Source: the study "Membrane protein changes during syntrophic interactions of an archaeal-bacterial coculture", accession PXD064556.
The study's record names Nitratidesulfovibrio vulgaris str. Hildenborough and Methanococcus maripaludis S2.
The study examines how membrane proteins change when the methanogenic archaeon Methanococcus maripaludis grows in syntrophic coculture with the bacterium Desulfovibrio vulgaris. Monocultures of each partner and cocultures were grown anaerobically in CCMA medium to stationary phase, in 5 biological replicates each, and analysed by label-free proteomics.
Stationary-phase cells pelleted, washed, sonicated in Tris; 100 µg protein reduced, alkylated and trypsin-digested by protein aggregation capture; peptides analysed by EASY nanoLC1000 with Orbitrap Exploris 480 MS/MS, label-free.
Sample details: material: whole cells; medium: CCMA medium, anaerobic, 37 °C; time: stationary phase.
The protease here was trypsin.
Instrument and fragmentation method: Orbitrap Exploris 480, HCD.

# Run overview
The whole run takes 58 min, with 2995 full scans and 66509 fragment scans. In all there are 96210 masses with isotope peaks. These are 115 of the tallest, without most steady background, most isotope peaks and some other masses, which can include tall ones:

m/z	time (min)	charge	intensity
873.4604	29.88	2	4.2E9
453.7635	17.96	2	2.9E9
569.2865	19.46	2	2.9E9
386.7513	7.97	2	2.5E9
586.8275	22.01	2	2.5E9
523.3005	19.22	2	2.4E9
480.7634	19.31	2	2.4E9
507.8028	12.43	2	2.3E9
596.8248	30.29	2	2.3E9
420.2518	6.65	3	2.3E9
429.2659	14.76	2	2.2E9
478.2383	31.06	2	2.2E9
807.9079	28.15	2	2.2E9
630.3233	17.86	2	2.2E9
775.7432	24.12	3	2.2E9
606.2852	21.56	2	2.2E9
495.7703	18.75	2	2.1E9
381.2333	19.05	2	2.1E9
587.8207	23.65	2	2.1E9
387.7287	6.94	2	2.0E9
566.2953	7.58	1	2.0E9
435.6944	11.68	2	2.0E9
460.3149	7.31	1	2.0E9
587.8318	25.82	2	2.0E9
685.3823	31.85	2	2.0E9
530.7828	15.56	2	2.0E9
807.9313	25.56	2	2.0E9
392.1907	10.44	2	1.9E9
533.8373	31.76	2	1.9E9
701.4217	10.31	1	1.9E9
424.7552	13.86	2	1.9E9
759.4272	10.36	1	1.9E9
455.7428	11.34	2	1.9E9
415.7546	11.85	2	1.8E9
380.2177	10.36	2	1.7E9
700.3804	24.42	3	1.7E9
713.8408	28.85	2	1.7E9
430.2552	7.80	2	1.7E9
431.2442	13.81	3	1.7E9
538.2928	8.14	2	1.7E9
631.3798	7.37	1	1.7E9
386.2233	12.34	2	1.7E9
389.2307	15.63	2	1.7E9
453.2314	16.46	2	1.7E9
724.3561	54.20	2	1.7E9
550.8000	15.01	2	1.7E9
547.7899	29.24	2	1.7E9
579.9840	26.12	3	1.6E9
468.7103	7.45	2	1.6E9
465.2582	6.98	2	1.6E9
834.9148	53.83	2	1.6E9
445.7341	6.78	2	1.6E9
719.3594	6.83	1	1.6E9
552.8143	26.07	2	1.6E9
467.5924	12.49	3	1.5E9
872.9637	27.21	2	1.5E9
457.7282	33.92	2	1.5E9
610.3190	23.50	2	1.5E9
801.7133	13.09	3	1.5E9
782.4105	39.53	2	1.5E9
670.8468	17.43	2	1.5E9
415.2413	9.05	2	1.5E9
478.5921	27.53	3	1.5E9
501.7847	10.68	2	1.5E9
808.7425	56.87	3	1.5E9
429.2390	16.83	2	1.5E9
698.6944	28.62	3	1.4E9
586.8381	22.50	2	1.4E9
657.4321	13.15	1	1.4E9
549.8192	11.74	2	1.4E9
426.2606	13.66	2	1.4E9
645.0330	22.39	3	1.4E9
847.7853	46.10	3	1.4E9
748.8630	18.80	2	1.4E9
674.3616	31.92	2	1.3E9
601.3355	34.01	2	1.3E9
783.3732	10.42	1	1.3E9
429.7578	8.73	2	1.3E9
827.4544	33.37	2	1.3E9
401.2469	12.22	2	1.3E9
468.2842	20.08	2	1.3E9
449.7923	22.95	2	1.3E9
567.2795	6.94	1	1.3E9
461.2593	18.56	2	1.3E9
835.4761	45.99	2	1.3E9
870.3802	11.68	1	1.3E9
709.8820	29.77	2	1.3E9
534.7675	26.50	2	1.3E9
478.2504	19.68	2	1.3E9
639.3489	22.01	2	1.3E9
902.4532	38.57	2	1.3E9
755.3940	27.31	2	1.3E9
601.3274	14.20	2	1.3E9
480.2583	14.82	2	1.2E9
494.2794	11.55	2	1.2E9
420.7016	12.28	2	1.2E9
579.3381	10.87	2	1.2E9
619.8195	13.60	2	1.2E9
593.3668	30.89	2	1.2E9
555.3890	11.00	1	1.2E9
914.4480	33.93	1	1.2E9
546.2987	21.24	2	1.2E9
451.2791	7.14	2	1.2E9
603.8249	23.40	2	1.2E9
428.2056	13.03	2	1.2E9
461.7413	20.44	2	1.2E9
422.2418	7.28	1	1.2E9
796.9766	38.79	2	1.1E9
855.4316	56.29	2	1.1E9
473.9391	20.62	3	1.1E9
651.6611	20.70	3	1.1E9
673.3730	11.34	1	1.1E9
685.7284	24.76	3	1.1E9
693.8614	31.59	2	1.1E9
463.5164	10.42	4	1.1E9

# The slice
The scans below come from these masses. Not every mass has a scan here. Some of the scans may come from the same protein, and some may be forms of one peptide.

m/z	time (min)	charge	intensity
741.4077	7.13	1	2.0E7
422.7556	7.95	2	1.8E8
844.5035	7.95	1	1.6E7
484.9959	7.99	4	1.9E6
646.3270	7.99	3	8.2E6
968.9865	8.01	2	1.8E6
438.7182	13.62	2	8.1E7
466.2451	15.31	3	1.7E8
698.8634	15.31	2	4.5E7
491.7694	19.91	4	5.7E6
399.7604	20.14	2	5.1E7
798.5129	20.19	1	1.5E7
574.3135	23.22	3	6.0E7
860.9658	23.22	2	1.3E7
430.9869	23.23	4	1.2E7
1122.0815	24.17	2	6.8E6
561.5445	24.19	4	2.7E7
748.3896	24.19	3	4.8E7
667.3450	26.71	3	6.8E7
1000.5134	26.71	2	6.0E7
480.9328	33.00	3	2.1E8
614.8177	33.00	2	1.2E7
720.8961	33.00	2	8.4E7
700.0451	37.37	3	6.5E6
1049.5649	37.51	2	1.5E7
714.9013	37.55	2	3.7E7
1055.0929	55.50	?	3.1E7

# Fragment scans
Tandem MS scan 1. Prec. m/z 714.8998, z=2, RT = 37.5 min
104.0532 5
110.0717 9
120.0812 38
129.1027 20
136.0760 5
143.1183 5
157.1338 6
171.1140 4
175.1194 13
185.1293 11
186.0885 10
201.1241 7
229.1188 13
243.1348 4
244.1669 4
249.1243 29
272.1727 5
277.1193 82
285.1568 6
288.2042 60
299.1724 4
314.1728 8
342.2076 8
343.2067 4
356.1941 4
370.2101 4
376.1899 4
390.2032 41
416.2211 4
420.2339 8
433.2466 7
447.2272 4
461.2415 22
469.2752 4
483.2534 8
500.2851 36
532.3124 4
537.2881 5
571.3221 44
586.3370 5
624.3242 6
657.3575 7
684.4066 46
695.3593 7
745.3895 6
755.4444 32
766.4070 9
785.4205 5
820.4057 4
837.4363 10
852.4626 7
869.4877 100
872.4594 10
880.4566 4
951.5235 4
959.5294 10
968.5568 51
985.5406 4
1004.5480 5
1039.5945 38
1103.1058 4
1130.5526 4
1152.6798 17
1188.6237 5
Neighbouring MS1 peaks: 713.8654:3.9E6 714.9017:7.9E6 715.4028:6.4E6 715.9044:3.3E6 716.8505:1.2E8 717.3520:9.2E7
Matched peaks:
120.08: immonium F
143.12: int AV-CO
157.13: int LA-CO
171.11: int AV
175.12: y1
185.13: int LA
186.09: int NA
201.12: int DL-CO
229.12: int DL
243.13: int EL
249.12: a2
277.12: b2
285.16: int AVN
288.20: y2
299.17: int NAL
314.17: int ELA
356.19: int AVNA
390.20: b3
433.25: a4
461.24: b4
483.25: y4-NH3
500.29: y4
571.32: y5
684.41: y6
745.39: b7
755.44: y7
852.46: y8-NH3
869.49: y8
951.52: y9-NH3
968.56: y9
1039.59: y10
1152.68: y11
Best hit: FELAVNALAPDLR
How sure: 99%
Looks chimeric with: QQILSQSAVAMLSQANSLPR (3+), giving y2 272.17, b3 370.21, y5 586.34, b7 785.42, y8 872.46, y9 985.54

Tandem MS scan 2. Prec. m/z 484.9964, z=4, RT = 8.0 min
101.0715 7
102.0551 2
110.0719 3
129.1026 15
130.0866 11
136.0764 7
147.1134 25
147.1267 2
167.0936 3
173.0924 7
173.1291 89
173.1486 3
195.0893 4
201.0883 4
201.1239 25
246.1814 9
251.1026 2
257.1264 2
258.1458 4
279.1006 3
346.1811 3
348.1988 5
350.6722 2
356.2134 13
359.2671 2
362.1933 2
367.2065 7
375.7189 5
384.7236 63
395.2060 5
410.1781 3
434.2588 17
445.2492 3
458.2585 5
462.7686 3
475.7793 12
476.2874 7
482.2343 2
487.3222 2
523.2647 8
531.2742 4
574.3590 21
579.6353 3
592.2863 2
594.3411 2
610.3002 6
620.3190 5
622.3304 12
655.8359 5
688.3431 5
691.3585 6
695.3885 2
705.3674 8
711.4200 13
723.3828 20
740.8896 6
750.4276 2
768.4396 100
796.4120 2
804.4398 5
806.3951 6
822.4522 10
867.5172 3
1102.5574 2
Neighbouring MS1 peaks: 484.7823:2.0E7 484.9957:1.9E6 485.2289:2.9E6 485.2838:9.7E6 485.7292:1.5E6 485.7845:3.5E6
Matched peaks:
101.07: immonium Q
102.06: immonium E
110.07: immonium H
173.09: a2
201.09: b2
482.23: b11²⁺
579.64: y18³⁺
620.32: y12²⁺
655.84: y13²⁺
688.34: y6
705.37: y14²⁺
740.89: y15²⁺
796.41: y16-NH3²⁺
1102.56: y11
Best hit: AEGAQAVAHGATGKGNDQVR
How sure: 90%
Looks chimeric with: TVGHSQLVK (2+), giving y1 147.11, b2 201.12, y2 246.18, b3 258.15, y3 359.27, b4 395.21, y5 574.36, b6 610.30, y6 711.42, b7 723.38, y7 768.44, b8 822.45

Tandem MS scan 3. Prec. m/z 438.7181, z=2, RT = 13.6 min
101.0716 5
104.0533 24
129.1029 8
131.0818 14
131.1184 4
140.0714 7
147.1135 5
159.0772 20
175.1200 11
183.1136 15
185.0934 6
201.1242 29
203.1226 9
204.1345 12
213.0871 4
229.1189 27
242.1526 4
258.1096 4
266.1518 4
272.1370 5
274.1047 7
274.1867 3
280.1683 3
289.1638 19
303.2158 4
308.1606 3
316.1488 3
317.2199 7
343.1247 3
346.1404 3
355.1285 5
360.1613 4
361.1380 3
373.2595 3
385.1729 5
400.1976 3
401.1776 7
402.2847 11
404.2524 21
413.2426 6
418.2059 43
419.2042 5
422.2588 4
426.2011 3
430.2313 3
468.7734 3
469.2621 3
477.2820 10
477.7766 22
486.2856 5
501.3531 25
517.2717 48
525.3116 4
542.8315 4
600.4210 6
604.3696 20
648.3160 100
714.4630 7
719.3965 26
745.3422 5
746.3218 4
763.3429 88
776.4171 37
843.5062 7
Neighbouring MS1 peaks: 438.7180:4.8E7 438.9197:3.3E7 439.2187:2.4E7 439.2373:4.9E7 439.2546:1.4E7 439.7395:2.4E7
Matched peaks:
104.05: immonium M
175.12: y1
201.12: a2
229.12: b2
272.14: y2-NH3
289.16: y2
316.15: y5-NH3²⁺
360.16: b3
400.20: y3-H2O
401.18: y3-NH3
418.21: y3
517.27: y4
648.32: y5
745.34: y6-H2O
746.32: y6-NH3
763.34: y6
Best hit: LDMVENR
How sure: 99%
Looks chimeric with: TGDSISIGK (2+), giving y1 147.11, b2 159.08, y2 204.13, b3 274.10, y3 317.22, b4 361.14, y4 404.25, y6 604.37, y7 719.40, y8 776.42

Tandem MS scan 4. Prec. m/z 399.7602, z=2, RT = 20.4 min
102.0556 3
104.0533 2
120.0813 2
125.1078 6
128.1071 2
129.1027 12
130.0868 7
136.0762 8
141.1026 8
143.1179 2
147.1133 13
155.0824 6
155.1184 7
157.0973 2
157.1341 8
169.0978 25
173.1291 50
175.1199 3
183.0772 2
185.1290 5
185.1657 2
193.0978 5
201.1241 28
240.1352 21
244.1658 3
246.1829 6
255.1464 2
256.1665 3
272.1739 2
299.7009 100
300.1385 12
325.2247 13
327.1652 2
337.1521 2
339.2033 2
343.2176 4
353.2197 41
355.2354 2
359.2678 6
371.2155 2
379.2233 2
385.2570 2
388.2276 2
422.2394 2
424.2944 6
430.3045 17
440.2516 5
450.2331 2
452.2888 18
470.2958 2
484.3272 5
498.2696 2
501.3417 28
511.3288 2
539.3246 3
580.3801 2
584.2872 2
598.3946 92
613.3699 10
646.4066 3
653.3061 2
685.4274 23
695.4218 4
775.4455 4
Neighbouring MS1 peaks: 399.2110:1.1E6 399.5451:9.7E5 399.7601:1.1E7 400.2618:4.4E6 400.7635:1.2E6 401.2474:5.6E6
Matched peaks:
129.10: y1-H2O
130.09: y1-NH3
141.10: int PA-CO
147.11: y1
157.13: int AL-CO
169.10: int PA
173.13: a2
185.13: int AL
201.12: b2
240.14: int PAA
246.18: y2
256.17: int AAL
299.70: y6²⁺
327.17: int SPAA
343.22: y7²⁺
353.22: int PAAL
355.24: int AALV
359.27: y3
422.24: b5-H2O
430.30: y4
440.25: b5
452.29: int PAALV
501.34: y5
598.39: y6
685.43: y7
Best hit: LSPAALVK
How sure: 99%

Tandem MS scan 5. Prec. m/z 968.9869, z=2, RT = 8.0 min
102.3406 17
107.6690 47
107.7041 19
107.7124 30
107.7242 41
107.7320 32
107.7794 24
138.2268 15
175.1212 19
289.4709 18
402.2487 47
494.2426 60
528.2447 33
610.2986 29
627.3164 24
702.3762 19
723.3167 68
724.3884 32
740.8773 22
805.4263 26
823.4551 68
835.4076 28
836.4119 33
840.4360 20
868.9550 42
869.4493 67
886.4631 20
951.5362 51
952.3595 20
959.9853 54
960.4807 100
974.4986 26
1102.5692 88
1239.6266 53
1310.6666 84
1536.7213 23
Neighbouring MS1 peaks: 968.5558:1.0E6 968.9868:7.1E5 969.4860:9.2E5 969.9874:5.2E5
Matched peaks:
175.12: y1
402.25: y3
528.24: b6
610.30: b7-NH3
627.32: b7
740.88: y15²⁺
835.41: b9
840.44: y17²⁺
868.96: y18²⁺
869.45: y18²⁺ M+1
959.99: parent-H2O²⁺
960.48: parent-NH3²⁺
974.50: y9
1102.57: y11
1239.63: y12
1310.67: y13
Best hit: AEGAQAVAHGATGKGNDQVR
How sure: 99%

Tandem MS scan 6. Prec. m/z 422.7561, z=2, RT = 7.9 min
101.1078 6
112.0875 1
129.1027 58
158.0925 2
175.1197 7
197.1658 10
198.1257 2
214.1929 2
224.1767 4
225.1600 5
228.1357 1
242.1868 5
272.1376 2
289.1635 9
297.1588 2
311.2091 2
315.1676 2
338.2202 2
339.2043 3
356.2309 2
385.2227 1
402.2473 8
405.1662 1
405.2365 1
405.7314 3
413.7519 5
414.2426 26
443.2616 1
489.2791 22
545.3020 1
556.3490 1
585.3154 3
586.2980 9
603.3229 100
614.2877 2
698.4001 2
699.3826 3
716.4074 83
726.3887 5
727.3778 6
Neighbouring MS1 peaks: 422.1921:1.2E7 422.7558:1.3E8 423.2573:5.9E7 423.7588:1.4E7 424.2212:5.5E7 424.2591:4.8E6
Matched peaks:
101.11: a1
112.09: immonium R-NH3
158.09: y1-NH3
175.12: y1
214.19: a2
224.18: b2-H2O
225.16: b2-NH3
228.14: int LN
242.19: b2
272.14: y3-NH3
289.16: y3
297.16: int LNS-H2O
315.17: int LNS
338.22: b3-H2O
339.20: b3-NH3
356.23: b3
385.22: y4-NH3
402.25: y4
413.75: parent-H2O²⁺
414.24: parent-NH3²⁺
443.26: b4
489.28: y5
556.35: b5
585.32: y6-H2O
586.30: y6-NH3
603.32: y6
698.40: y7-H2O
699.38: y7-NH3
716.41: y7
Best hit: KLNSIGGR
How sure: 99%

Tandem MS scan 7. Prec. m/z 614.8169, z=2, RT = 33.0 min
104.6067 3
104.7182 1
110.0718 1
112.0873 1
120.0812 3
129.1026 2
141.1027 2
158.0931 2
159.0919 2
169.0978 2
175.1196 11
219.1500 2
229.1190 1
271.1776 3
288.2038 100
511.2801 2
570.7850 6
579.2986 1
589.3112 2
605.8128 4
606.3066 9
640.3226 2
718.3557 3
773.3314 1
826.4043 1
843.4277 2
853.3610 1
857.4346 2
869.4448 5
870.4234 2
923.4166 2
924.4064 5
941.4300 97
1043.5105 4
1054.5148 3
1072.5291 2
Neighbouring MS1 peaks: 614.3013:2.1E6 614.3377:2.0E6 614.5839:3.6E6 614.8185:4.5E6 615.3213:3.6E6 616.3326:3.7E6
Matched peaks:
112.09: immonium R-NH3
141.10: a2
158.09: y1-NH3
159.09: immonium W
169.10: b2
175.12: y1
229.12: int DL
271.18: y2-NH3
288.20: y2
511.28: b4
570.79: y8-NH3²⁺
579.30: y8²⁺
589.31: y4
605.81: parent-H2O²⁺
606.31: parent-NH3²⁺
640.32: b5
718.36: y5
826.40: b6
857.43: y6-NH3
923.42: b7-H2O
924.41: b7-NH3
941.43: b7
1043.51: y7-NH3
1054.51: b8
Best hit: APWREWDLR
How sure: 99%

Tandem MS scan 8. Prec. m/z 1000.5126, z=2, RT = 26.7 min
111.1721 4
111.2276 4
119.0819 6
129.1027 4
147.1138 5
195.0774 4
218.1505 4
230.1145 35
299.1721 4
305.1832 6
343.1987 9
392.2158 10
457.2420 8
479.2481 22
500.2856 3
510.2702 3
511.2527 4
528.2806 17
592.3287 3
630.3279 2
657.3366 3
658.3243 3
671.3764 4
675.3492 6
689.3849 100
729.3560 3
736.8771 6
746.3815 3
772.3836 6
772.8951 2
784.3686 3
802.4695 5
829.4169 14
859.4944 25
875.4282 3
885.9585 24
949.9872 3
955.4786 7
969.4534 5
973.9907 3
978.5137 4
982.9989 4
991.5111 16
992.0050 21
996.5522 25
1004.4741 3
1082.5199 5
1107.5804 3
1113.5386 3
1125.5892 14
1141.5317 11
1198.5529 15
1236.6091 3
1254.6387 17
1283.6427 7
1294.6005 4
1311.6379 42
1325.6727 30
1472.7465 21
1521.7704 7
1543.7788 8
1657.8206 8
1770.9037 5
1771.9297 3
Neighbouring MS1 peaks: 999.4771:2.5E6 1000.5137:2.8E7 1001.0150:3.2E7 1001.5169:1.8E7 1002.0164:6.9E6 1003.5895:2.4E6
Matched peaks:
129.10: y1-H2O
147.11: y1
218.15: y2
230.11: b2
299.17: int LNA
305.18: y3
343.20: b3
392.22: y4
457.24: b4
479.25: y5
500.29: a5
510.27: b5-H2O
511.25: b5-NH3
528.28: b5
592.33: y6
657.34: b6-H2O
658.32: b6-NH3
671.38: y7-H2O
675.35: b6
689.38: y7
729.36: b7-NH3
736.88: y14²⁺
746.38: b7
802.47: y8
829.42: y16²⁺
859.49: y9
875.43: b8
885.96: y17²⁺
949.99: y18²⁺
991.51: parent-H2O²⁺
992.01: parent-NH3²⁺
996.55: y10
1004.47: b9
1107.58: y11-H2O
1113.54: a10
1125.59: y11
1141.53: b10
1198.55: b11
1254.64: y12
1283.64: a12
1294.60: b12-NH3
1311.64: b12
1325.67: y13
1472.75: y14
1521.77: b14
1543.78: y15
1657.82: y16
1770.90: y17
Best hit: TQLNAFAEEHGIPISSSAK
How sure: 99%

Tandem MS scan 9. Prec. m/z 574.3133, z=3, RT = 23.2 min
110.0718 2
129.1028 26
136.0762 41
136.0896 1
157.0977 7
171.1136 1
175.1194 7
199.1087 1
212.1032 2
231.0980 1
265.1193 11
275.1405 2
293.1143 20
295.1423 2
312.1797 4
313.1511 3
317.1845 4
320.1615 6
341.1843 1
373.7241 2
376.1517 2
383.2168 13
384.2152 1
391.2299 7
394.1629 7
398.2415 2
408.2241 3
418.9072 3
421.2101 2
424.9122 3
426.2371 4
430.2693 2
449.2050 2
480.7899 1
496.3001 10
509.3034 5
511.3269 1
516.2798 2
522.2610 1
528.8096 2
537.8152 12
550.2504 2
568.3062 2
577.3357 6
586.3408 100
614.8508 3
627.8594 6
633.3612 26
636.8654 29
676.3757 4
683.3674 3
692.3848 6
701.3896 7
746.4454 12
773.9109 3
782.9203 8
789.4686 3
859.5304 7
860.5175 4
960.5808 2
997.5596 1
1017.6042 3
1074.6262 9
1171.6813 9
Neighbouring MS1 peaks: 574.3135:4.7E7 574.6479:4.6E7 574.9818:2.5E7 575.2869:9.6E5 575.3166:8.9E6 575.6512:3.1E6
Matched peaks:
110.07: immonium H
129.10: a2
136.08: immonium Y
157.10: b2
171.11: int TP-CO
175.12: y1
199.11: int TP
212.10: int PGG
231.10: int ET
265.12: int YE-CO
293.11: int YE
312.18: y2
313.15: int TPGG
317.18: y5²⁺
320.16: b3
373.72: y6²⁺
376.15: int YET-H2O
383.22: y3
394.16: int YET
421.21: a4
426.24: int PGGTL
430.27: y7²⁺
449.21: b4
480.79: y8²⁺
496.30: y4
509.30: y9²⁺
522.26: a5
528.81: y10-H2O²⁺
537.82: y10²⁺
550.25: b5
568.31: parent-H2O³⁺
577.34: y11-H2O²⁺
586.34: y11²⁺
627.86: y12-H2O²⁺
633.36: y5
636.87: y12²⁺
692.38: y13-H2O²⁺
701.39: y13²⁺
746.45: y6
773.91: b15²⁺
782.92: y14²⁺
859.53: y7
960.58: y8
1017.60: y9
1074.63: y10
1171.68: y11
Best hit: GVYETPGGTLIHIAHR
How sure: 99%

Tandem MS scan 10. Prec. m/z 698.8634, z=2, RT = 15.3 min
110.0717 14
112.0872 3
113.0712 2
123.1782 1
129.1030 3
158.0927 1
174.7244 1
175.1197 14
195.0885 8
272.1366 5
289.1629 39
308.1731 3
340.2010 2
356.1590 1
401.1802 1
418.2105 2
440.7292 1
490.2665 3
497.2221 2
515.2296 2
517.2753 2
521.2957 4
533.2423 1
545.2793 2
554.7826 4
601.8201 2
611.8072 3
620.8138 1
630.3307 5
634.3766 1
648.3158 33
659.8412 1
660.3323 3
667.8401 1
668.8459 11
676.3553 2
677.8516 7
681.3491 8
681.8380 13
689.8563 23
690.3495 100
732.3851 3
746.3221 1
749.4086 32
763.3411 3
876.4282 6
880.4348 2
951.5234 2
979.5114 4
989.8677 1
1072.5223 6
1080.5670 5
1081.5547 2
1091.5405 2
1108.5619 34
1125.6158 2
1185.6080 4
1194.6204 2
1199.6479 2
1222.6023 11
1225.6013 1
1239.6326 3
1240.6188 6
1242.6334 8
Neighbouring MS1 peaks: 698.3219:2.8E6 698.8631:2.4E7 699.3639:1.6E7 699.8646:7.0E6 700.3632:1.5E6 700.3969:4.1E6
Compared with scan 3, this peptide measures about 520.29 Da heavier. Recurring here: scan 3's y1, y2, y3, y4, y5 and y6. Moved by the same mass: that scan's b2 to 749.41 (b7 here).
Matched peaks:
110.07: immonium H
112.09: immonium R-NH3
158.09: y1-NH3
175.12: y1
195.09: b2
272.14: y2-NH3
289.16: y2
308.17: b3
401.18: y3-NH3
418.21: y3
440.73: b8²⁺
490.27: b9²⁺
517.28: y4
521.30: b5
545.28: y9²⁺
554.78: b10²⁺
601.82: y10²⁺
611.81: b11²⁺
630.33: y11²⁺
634.38: b6
648.32: y5
689.86: parent-H2O²⁺
690.35: parent-NH3²⁺
732.39: b7-NH3
746.32: y6-NH3
749.41: b7
763.34: y6
876.43: y7
951.52: a9
979.51: b9
1072.52: y9-NH3
1080.57: a10
1091.54: b10-NH3
1108.56: b10
1185.61: y10-NH3
1222.60: b11
1242.63: y11-NH3
Best hit: HGIGRLDMVENR
How sure: 99%

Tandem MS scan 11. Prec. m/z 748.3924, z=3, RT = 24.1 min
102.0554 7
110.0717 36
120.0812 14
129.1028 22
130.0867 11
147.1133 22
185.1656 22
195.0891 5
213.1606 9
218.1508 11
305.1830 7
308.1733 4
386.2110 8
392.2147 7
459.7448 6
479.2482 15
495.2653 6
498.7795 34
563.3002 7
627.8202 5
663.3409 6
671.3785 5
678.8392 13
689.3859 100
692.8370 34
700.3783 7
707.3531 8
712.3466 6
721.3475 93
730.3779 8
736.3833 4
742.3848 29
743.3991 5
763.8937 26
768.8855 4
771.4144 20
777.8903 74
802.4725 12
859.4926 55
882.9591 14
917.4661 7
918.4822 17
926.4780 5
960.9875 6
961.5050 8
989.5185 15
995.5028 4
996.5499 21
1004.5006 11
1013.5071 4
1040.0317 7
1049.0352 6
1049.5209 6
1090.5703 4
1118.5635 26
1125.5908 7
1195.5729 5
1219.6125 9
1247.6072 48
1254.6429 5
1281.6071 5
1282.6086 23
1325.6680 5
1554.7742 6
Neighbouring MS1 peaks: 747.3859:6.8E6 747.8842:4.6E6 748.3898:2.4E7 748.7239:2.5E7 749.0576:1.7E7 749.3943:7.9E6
Compared with scan 8, this peptide measures about 243.14 Da heavier. Recurring here: scan 8's y5, y7, y8, y9, y10, y11, y12 and y13. Moved by the same mass: that scan's b4 to 700.38 (b6 here), b5 to 771.41 (b7 here), b6 to 918.48 (b8 here), b7 to 989.52 (b9 here), b8 to 1118.56 (b10 here).
Matched peaks:
102.06: immonium E
110.07: immonium H
120.08: immonium F
129.10: y1-H2O
130.09: y1-NH3
147.11: y1
195.09: int HG
218.15: y2
305.18: y3
308.17: int HGI
386.21: b7²⁺
392.21: y4
459.74: b8²⁺
479.25: y5
495.27: b9²⁺
498.78: y10²⁺
563.30: y11²⁺
627.82: y12²⁺
663.34: y13²⁺
671.38: y7-H2O
689.39: y7
692.84: b12²⁺
700.38: b6
712.35: b13-H2O²⁺
721.35: b13²⁺
742.38: parent-H2O³⁺
768.89: b14-H2O²⁺
771.41: b7
777.89: b14²⁺
802.47: y8
859.49: y9
882.96: b16²⁺
917.47: b17-H2O²⁺
918.48: b8
926.48: b17²⁺
960.99: b18-H2O²⁺
989.52: b9
996.55: y10
1004.50: b19-H2O²⁺
1013.51: b19²⁺
1049.04: b20²⁺
1090.57: a10
1118.56: b10
1125.59: y11
1219.61: a11
1247.61: b11
1254.64: y12
1325.67: y13
1554.77: b14
Best hit: SRTQLNAFAEEHGIPISSSAK
How sure: 99%

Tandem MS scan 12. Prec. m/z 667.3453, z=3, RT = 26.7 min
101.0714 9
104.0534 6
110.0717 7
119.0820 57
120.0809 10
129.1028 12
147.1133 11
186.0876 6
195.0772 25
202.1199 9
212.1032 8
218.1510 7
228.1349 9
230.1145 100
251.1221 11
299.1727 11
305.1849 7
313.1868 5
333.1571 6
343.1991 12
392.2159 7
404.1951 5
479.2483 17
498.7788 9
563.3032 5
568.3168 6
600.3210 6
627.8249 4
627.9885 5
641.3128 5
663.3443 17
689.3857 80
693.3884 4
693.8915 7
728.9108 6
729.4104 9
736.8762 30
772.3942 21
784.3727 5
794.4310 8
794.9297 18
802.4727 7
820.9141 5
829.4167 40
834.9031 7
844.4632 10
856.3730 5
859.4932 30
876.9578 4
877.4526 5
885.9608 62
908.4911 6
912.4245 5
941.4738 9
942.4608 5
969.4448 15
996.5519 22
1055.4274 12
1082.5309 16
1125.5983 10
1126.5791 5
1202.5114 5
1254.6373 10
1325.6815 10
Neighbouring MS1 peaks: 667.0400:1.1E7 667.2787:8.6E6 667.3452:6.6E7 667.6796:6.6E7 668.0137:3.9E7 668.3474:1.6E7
The same neutral mass as scan 8, in a different charge state and at about the same time. Recurring here: scan 8's y9, y10, y11, y12, y13, y14²⁺, y16²⁺ and y17²⁺.
Matched peaks:
101.07: immonium Q
110.07: immonium H
120.08: immonium F
129.10: y1-H2O
147.11: y1
186.09: int NA
202.12: a2
212.10: b2-H2O
218.15: y2
228.13: int LN
230.11: b2
299.17: int LNA
305.18: y3
333.16: int NAF
343.20: b3
392.22: y4
404.20: int NAFA
479.25: y5
498.78: y10²⁺
563.30: y11²⁺
627.82: y12²⁺
663.34: y13²⁺
689.39: y7
736.88: y14²⁺
772.39: y15²⁺
802.47: y8
829.42: y16²⁺
859.49: y9
876.96: y17-H2O²⁺
877.45: y17-NH3²⁺
885.96: y17²⁺
941.47: y18-NH3²⁺
996.55: y10
1125.60: y11
1254.64: y12
1325.68: y13
Best hit: TQLNAFAEEHGIPISSSAK
How sure: 99%

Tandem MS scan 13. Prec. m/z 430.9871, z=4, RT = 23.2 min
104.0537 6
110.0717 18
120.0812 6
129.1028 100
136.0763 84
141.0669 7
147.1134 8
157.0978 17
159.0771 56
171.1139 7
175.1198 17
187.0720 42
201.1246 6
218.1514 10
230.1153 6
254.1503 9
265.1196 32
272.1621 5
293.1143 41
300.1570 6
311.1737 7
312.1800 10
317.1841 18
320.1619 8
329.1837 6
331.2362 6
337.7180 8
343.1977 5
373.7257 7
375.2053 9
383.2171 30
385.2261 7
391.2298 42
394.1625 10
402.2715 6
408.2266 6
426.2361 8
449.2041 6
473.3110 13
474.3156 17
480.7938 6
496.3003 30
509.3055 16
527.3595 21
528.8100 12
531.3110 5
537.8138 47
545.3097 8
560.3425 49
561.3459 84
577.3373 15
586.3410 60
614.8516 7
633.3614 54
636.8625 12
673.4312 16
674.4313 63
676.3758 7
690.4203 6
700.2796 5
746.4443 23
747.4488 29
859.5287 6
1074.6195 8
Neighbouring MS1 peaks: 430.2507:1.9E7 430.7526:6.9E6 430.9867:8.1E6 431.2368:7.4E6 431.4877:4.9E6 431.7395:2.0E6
Same neutral mass as scan 9, in a different charge state and at about the same time. Recurring here: scan 9's y6²⁺, y7, y8²⁺, y9²⁺, y10, y10²⁺, y11²⁺ and y12²⁺.
Matched peaks:
110.07: immonium H
129.10: a2
136.08: immonium Y
141.07: int GT-H2O
157.10: b2
159.08: int GT
175.12: y1
254.15: int GTL-H2O
265.12: int YE-CO
272.16: int GTL
293.11: int YE
312.18: y2
317.18: y5²⁺
320.16: b3
329.18: int GGTL
373.73: y6²⁺
383.22: y3
391.23: y11³⁺
394.16: int YET
426.24: int PGGTL
449.20: b4
480.79: y8²⁺
496.30: y4
509.31: y9²⁺
528.81: y10-H2O²⁺
537.81: y10²⁺
577.34: y11-H2O²⁺
586.34: y11²⁺
633.36: y5
636.86: y12²⁺
746.44: y6
859.53: y7
1074.62: y10
Best hit: GVYETPGGTLIHIAHR
How sure: 99%
Looks chimeric with: DALSAALAK (2+), giving y1 147.11, b2 187.07, y2 218.15, b3 300.16, y3 331.24, y4 402.27, y5 473.31, y6 560.34, y7 673.43

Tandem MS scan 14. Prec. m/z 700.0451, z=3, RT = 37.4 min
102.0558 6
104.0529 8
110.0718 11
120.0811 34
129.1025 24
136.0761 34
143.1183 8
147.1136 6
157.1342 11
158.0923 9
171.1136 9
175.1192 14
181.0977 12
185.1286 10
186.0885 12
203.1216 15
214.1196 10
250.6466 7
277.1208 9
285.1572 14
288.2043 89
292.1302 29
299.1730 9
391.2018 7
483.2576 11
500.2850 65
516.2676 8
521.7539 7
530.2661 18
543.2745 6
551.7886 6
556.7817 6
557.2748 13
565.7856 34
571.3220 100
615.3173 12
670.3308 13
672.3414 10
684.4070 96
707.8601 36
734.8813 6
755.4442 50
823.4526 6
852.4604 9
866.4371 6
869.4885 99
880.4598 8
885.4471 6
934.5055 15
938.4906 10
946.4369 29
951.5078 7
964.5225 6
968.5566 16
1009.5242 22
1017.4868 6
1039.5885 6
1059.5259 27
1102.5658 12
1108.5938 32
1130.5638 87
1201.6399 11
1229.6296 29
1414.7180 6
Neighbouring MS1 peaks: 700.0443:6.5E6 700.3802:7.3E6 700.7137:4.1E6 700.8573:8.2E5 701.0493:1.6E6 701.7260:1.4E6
Compared with scan 1, the neutral mass is about 669.33 Da heavier. The peaks in common include that scan's y2, y4, y5, y6, y7, y8, y9 and y10. Shifted by that mass: scan 1's b2 to 946.44 (b8 here), b3 to 1059.53 (b9 here), b4 to 1130.56 (b10 here), b7 to 1414.72 (b13 here).
Matched peaks:
102.06: immonium E
120.08: immonium F
143.12: int AV-CO
157.13: int LA-CO
158.09: y1-NH3
171.11: int AV
175.12: y1
185.13: int LA
186.09: int NA
214.12: int VN
250.65: y4²⁺
277.12: int FE
285.16: int AVN
288.20: y2
299.17: int NAL
483.26: y4-NH3
500.29: y4
521.75: b9-NH3²⁺
530.27: b9²⁺
556.78: b10-H2O²⁺
557.27: b10-NH3²⁺
565.79: b10²⁺
571.32: y5
615.32: b11²⁺
670.33: b6
672.34: b12²⁺
684.41: y6
707.86: b13²⁺
755.44: y7
852.46: y8-NH3
869.49: y8
946.44: b8
968.56: y9
1039.59: y10
1059.53: b9
1102.57: a10
1130.56: b10
1201.64: a11
1229.63: b11
1414.72: b13
Best hit: GNDQVRFELAVNALAPDLR
How sure: 99%
Looks chimeric with: YQVADLFSEVTK (2+), giving y1 147.11, b2 292.13, b3 391.20, y8 938.49, y9 1009.52, y10 1108.59

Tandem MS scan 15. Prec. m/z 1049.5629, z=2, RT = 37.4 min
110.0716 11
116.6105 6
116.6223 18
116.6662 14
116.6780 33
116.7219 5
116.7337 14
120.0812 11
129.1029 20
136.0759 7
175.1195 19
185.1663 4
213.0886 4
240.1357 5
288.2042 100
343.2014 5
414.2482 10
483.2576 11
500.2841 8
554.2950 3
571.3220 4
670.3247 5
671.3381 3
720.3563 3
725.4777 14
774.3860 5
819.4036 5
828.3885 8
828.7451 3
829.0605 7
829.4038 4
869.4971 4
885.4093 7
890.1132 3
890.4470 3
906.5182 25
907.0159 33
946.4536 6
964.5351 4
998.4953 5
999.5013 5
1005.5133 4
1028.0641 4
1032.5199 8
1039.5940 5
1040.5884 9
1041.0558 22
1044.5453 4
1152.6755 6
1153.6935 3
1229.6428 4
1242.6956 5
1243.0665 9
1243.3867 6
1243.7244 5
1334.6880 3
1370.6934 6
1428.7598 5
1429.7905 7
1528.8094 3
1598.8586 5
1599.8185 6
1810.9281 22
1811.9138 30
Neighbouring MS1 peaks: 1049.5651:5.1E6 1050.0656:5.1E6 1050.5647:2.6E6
Same neutral mass as scan 14, in a different charge state and at about the same time. Shared peaks include that scan's b8, b11, y1, y2, y4, y5, y8 and y10.
Matched peaks:
120.08: immonium F
175.12: y1
213.09: int PD
288.20: y2
483.26: y4-NH3
500.28: y4
554.30: y5-NH3
571.32: y5
670.32: b6
869.50: y8
906.52: y16²⁺
907.02: y16²⁺ M+1
946.45: b8
1039.59: y10
1041.06: parent-NH3²⁺
1152.68: y11
1229.64: b11
1428.76: y13
1598.86: b15
1810.93: b17
Best hit: GNDQVRFELAVNALAPDLR
How sure: 99%
Looks chimeric with: LRELMHLGNMMHSHALHFYYLAAPDFVLGPDSDPAAR (4+), giving y4 414.25, y8 828.39, y9 885.41, y10 998.50

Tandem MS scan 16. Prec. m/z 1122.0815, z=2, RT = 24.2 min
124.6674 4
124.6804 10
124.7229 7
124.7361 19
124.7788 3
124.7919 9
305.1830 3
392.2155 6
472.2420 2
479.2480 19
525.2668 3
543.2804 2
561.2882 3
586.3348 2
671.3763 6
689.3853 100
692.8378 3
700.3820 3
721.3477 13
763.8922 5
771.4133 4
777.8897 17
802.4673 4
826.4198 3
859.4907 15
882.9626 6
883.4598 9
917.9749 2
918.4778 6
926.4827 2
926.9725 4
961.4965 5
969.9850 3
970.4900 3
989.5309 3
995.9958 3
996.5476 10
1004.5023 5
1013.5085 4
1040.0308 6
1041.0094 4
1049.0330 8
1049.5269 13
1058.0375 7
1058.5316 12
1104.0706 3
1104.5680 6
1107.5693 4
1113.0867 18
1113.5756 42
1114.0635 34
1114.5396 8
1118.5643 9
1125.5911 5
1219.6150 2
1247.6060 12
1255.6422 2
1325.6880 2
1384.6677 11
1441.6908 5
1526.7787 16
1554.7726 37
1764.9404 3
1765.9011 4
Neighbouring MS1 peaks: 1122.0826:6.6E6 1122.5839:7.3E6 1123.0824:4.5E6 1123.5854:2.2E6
Same neutral mass as scan 11, at another charge and at about the same time. Recurring here: that scan's y4, y5, y7, y8, y9, y10, y11 and y13.
Matched peaks:
305.18: y3
392.22: y4
472.24: int PISSS
479.25: y5
543.28: int PISSSA
586.33: b5
671.38: y7-H2O
689.39: y7
692.84: b12²⁺
700.38: b6
721.35: b13²⁺
771.41: b7
777.89: b14²⁺
802.47: y8
826.42: b15²⁺
859.49: y9
882.96: b16²⁺
883.46: b16²⁺ M+1
918.48: b8
926.48: b17²⁺
969.99: b18²⁺
970.49: b18²⁺ M+1
989.53: b9
996.55: y10
1004.50: b19-H2O²⁺
1013.51: b19²⁺
1040.03: b20-H2O²⁺
1049.03: b20²⁺
1049.53: b20²⁺ M+1
1113.09: parent-H2O²⁺
1113.58: parent-NH3²⁺
1118.56: b10
1125.59: y11
1219.62: a11
1247.61: b11
1325.69: y13
1384.67: b12
1441.69: b13
1526.78: a14
1554.77: b14
Best hit: SRTQLNAFAEEHGIPISSSAK
How sure: 99%

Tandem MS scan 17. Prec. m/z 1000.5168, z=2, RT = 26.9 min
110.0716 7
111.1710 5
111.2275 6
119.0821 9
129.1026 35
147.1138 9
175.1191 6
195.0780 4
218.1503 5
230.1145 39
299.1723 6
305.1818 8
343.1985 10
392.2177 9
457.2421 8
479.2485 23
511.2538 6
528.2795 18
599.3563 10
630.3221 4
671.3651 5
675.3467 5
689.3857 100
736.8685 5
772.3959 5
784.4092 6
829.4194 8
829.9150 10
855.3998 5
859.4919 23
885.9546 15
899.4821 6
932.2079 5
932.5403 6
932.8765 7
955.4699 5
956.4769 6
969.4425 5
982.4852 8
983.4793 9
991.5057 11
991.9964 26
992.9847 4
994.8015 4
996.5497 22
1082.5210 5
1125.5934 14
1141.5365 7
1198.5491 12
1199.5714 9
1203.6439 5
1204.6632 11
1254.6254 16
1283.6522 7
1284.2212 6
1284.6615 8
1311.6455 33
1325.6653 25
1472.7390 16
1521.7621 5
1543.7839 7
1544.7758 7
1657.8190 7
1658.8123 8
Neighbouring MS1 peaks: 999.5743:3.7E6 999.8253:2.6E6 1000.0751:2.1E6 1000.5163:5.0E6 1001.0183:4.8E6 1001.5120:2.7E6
The same neutral mass as scan 12, at another charge and at about the same time. The peaks in common include scan 12's y10, y11, y12, y13, y14²⁺, y15²⁺, y16²⁺ and y17²⁺.
Matched peaks:
110.07: immonium H
129.10: y1-H2O
147.11: y1
218.15: y2
230.11: b2
299.17: int LNA
305.18: y3
343.20: b3
392.22: y4
457.24: b4
479.25: y5
511.25: b5-NH3
528.28: b5
671.37: y7-H2O
675.35: b6
689.39: y7
736.87: y14²⁺
772.40: y15²⁺
829.42: y16²⁺
829.92: y16²⁺ M+1
859.49: y9
885.95: y17²⁺
991.51: parent-H2O²⁺
992.00: parent-NH3²⁺
996.55: y10
1125.59: y11
1141.54: b10
1198.55: b11
1254.63: y12
1311.65: b12
1325.67: y13
1472.74: y14
1521.76: b14
1543.78: y15
1544.78: y15 M+1
1657.82: y16
1658.81: y16 M+1
Best hit: TQLNAFAEEHGIPISSSAK
How sure: 99%

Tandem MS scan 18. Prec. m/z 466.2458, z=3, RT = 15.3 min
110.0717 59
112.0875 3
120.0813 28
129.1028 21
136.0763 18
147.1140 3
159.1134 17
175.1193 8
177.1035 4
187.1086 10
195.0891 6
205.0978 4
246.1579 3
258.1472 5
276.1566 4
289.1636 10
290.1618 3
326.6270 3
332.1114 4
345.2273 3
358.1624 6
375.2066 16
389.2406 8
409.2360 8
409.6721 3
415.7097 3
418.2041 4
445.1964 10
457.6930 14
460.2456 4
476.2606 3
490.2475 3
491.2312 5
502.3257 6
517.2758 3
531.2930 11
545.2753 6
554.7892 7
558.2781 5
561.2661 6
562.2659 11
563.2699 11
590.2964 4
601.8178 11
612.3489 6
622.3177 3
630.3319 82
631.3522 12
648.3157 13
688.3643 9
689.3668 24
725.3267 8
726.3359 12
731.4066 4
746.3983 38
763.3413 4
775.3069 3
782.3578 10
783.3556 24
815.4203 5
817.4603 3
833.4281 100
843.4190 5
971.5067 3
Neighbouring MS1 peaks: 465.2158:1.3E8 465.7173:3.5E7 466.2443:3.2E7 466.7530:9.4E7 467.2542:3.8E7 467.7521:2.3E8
The same neutral mass as scan 10, in a different charge state and at about the same time. Shared peaks include that scan's y2, y3, y4, y5, y6, y9²⁺, y10²⁺ and y11²⁺.
Matched peaks:
110.07: immonium H
112.09: immonium R-NH3
175.12: y1
195.09: b2
289.16: y2
290.16: b3-H2O
375.21: b7²⁺
418.20: y3
460.25: parent-H2O³⁺
517.28: y4
545.28: y9²⁺
554.79: b10²⁺
601.82: y10²⁺
630.33: y11²⁺
648.32: y5
731.41: b7-H2O
763.34: y6
Best hit: HGIGRLDMVENR
How sure: 99%
Looks chimeric with: VSDELIEK (2+), giving y1 147.11, b2 187.11, y2 276.16, y3 389.24, y4 502.33, y6 746.40, y7 833.43

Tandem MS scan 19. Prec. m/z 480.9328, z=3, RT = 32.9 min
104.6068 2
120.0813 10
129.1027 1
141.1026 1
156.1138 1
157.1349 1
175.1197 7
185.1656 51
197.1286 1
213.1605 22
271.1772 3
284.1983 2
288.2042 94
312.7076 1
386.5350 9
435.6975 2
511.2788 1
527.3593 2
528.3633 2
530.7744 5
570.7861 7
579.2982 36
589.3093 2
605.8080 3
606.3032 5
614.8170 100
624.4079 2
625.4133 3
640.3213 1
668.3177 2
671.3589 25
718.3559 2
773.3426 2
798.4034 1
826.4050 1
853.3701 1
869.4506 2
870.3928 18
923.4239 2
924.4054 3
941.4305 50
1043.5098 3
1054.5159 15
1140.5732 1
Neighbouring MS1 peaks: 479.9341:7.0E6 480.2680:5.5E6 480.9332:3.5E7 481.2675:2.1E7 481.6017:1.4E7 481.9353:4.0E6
Compared with scan 7, this peptide measures about 212.16 Da heavier. The two peak together, so the shorter may have broken off the longer in the ion source. Recurring here: that scan's y1, y2, y4, y5 and y8²⁺.
Matched peaks:
175.12: y1
185.17: a2
213.16: b2
271.18: y2-NH3
284.20: b3
288.20: y2
386.54: y8³⁺
511.28: int APWR
530.77: y7²⁺
570.79: y8-NH3²⁺
579.30: y8²⁺
589.31: y4
605.81: y9-H2O²⁺
606.30: y9-NH3²⁺
614.82: y9²⁺
671.36: y10²⁺
718.36: y5
870.39: int PWREWD
1043.51: y7-NH3
1140.57: y8-NH3
Best hit: VIAPWREWDLR
How sure: 99%

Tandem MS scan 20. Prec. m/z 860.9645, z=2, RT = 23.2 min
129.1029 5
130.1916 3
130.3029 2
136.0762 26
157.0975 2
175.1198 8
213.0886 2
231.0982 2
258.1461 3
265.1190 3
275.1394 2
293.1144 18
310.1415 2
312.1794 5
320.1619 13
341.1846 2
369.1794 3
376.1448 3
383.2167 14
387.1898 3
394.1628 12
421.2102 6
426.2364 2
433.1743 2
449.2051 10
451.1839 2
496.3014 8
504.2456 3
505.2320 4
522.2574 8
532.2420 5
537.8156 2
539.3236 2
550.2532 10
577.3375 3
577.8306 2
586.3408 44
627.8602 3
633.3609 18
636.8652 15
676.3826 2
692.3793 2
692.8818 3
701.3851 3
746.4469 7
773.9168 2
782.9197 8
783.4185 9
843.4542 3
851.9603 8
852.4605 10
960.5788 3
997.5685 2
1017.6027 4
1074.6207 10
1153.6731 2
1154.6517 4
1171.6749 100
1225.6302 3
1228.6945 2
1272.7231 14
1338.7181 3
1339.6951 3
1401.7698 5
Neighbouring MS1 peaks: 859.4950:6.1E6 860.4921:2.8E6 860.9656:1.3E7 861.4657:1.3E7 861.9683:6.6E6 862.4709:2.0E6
Same neutral mass as scan 9, in a different charge state and at about the same time. The peaks in common include that scan's y9, y10, y10²⁺, y11, y11²⁺, y12²⁺, y13²⁺ and y14²⁺.
Matched peaks:
129.10: a2
136.08: immonium Y
157.10: b2
175.12: y1
213.09: int ET-H2O
231.10: int ET
265.12: int YE-CO
293.11: int YE
312.18: y2
320.16: b3
383.22: y3
394.16: int YET
421.21: a4
426.24: int PGGTL
449.21: b4
496.30: y4
522.26: a5
532.24: b5-H2O
537.82: y10²⁺
539.32: int PGGTLI
550.25: b5
577.34: y11-H2O²⁺
577.83: y11-NH3²⁺
586.34: y11²⁺
627.86: y12-H2O²⁺
633.36: y5
636.87: y12²⁺
692.38: y13-H2O²⁺
692.88: y13-H2O²⁺ M+1
701.39: y13²⁺
746.45: y6
782.92: y14²⁺
783.42: y14²⁺ M+1
851.96: parent-H2O²⁺
852.46: parent-H2O²⁺ M+1
960.58: y8
1017.60: y9
1074.62: y10
1153.67: y11-H2O
1154.65: y11-NH3
1171.67: y11
1225.63: b12
1272.72: y12
1338.72: b13
1401.77: y13
Best hit: GVYETPGGTLIHIAHR
How sure: 99%

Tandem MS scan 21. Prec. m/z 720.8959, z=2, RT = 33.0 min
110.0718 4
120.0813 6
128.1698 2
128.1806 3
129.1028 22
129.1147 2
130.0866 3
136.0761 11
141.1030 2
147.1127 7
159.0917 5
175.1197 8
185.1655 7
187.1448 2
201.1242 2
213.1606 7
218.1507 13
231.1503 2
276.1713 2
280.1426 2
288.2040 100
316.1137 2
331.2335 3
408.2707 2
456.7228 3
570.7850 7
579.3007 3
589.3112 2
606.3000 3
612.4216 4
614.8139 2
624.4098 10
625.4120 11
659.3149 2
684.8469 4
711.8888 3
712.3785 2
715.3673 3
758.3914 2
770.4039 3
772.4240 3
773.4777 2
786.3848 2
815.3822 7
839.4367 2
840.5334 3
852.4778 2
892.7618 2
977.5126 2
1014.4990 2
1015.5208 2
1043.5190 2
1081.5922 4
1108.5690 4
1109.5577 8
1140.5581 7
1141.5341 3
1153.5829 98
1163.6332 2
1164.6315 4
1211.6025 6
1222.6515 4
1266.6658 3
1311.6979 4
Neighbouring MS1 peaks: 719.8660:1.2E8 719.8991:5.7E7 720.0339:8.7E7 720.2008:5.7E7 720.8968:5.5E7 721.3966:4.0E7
The same neutral mass as scan 19, in a different charge state and at about the same time. The peaks in common include scan 19's b2, y1, y2, y4, y8²⁺ and y9²⁺.
Matched peaks:
129.11: immonium R
159.09: immonium W
175.12: y1
185.17: a2
213.16: b2
288.20: y2
570.79: y8-NH3²⁺
579.30: y8²⁺
589.31: y4
606.30: y9-NH3²⁺
614.81: y9²⁺
711.89: parent-H2O²⁺
712.38: parent-NH3²⁺
852.48: b7
1043.52: y7-NH3
1140.56: y8-NH3
1153.58: b9
1211.60: y9-NH3
1266.67: b10
Best hit: VIAPWREWDLR
How sure: 99%

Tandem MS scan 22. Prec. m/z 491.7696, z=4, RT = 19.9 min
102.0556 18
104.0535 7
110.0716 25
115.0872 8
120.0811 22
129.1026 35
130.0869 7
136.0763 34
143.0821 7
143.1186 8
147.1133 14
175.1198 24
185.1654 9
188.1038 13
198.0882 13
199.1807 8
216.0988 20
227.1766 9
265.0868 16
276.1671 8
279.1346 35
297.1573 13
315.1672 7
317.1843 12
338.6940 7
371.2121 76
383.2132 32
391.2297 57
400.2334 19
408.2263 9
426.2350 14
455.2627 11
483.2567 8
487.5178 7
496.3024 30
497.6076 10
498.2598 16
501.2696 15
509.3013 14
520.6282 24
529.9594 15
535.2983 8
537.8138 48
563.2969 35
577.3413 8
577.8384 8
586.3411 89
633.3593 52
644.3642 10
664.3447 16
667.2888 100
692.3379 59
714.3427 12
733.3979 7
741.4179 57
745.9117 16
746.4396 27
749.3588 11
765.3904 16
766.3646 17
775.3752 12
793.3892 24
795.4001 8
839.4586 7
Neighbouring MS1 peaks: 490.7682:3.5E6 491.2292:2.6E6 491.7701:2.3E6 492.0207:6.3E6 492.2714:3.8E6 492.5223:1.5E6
Against scan 13, this peptide measures about 243.13 Da heavier. Shared peaks include scan 13's y4, y5, y5²⁺, y6, y9²⁺, y10²⁺, y11²⁺ and y11³⁺. Moved by the same mass: scan 13's b2 to 400.23 (b4 here), b3 to 563.30 (b5 here), b4 to 692.34 (b6 here).
Matched peaks:
102.06: immonium E
110.07: immonium H
136.08: immonium Y
175.12: y1
198.09: int GGT-H2O
199.18: int LI-CO
216.10: int GGT
227.18: int LI
317.18: y5²⁺
383.21: y3
391.23: y11³⁺
400.23: b4
426.24: int PGGTL
487.52: parent-NH3⁴⁺
496.30: y4
509.30: y9²⁺
535.30: a5
537.81: y10²⁺
563.30: b5
577.34: y11-H2O²⁺
577.84: y11-H2O²⁺ M+1
586.34: y11²⁺
633.36: y5
664.34: a6
692.34: b6
746.44: y6
765.39: a7
775.38: b7-H2O
793.39: b7
Best hit: SRGVYETPGGTLIHIAHR
How sure: 99%

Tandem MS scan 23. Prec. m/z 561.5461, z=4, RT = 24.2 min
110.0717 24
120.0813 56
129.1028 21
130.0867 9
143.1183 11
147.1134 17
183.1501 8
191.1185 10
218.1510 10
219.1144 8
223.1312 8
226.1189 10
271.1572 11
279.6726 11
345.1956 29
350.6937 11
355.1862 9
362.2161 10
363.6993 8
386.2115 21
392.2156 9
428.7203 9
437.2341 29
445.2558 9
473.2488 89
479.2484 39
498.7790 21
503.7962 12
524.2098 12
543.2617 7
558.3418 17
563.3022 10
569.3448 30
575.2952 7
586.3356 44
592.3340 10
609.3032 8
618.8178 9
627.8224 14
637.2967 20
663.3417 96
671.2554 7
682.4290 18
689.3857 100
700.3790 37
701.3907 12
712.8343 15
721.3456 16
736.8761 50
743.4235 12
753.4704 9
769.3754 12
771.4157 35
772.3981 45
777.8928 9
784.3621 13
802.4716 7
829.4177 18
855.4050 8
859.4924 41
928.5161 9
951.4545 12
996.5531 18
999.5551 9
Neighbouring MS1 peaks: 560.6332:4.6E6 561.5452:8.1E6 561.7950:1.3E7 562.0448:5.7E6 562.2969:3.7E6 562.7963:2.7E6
Same neutral mass as scan 11, at another charge and at about the same time. The peaks in common include that scan's y7, y8, y9, y10, y10²⁺, y11²⁺, y12²⁺ and y13²⁺.
Matched peaks:
110.07: immonium H
120.08: immonium F
129.10: y1-H2O
130.09: y1-NH3
147.11: y1
191.12: int AF-CO
218.15: y2
219.11: int AF
345.20: y7²⁺
350.69: b6²⁺
386.21: b7²⁺
392.22: y4
445.26: a4
473.25: b4
479.25: y5
498.78: y10²⁺
558.34: a5
563.30: y11²⁺
586.34: b5
592.33: y6
618.82: y12-H2O²⁺
627.82: y12²⁺
663.34: y13²⁺
689.39: y7
700.38: b6
712.83: b13-NH3²⁺
721.35: b13²⁺
736.88: y14²⁺
743.42: a7
769.38: b14-NH3²⁺
771.42: b7
772.40: y15²⁺
777.89: b14²⁺
802.47: y8
829.42: y16²⁺
859.49: y9
996.55: y10
Best hit: SRTQLNAFAEEHGIPISSSAK
How sure: 99%

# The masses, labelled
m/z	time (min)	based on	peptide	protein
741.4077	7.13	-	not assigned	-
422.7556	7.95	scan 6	KLNSIGGR	argG
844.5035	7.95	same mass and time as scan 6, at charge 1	KLNSIGGR	argG
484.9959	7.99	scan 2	AEGAQAVAHGATGKGNDQVR	argG
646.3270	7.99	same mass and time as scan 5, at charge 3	AEGAQAVAHGATGKGNDQVR	argG
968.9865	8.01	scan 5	AEGAQAVAHGATGKGNDQVR	argG
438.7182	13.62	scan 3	LDMVENR	argG
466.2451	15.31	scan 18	HGIGRLDMVENR	argG
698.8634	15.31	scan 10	HGIGRLDMVENR	argG
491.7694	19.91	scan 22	SRGVYETPGGTLIHIAHR	argG
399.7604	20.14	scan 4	LSPAALVK	argG
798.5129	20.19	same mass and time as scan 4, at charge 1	LSPAALVK	argG
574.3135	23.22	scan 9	GVYETPGGTLIHIAHR	argG
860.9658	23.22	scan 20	GVYETPGGTLIHIAHR	argG
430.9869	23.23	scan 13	GVYETPGGTLIHIAHR	argG
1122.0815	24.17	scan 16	SRTQLNAFAEEHGIPISSSAK	argG
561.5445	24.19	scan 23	SRTQLNAFAEEHGIPISSSAK	argG
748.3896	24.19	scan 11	SRTQLNAFAEEHGIPISSSAK	argG
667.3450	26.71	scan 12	TQLNAFAEEHGIPISSSAK	argG
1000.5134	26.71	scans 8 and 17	TQLNAFAEEHGIPISSSAK	argG
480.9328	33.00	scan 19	VIAPWREWDLR	argG
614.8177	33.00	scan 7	APWREWDLR	argG
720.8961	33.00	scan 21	VIAPWREWDLR	argG
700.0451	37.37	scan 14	GNDQVRFELAVNALAPDLR	argG
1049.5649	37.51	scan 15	GNDQVRFELAVNALAPDLR	argG
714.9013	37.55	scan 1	FELAVNALAPDLR	argG
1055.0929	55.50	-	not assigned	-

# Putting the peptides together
- Scans 1, 2, 3, 4, 5, 6, 7, 8, 9, 10, 11, 12, 13, 14, 15, 16, 17, 18, 19, 20, 21, 22 and 23: 13 peptides of Argininosuccinate synthase (argG, P61522, Nitratidesulfovibrio vulgaris). These scans cover residues 109-173, 236-263 and 269-286 of its 396 residues.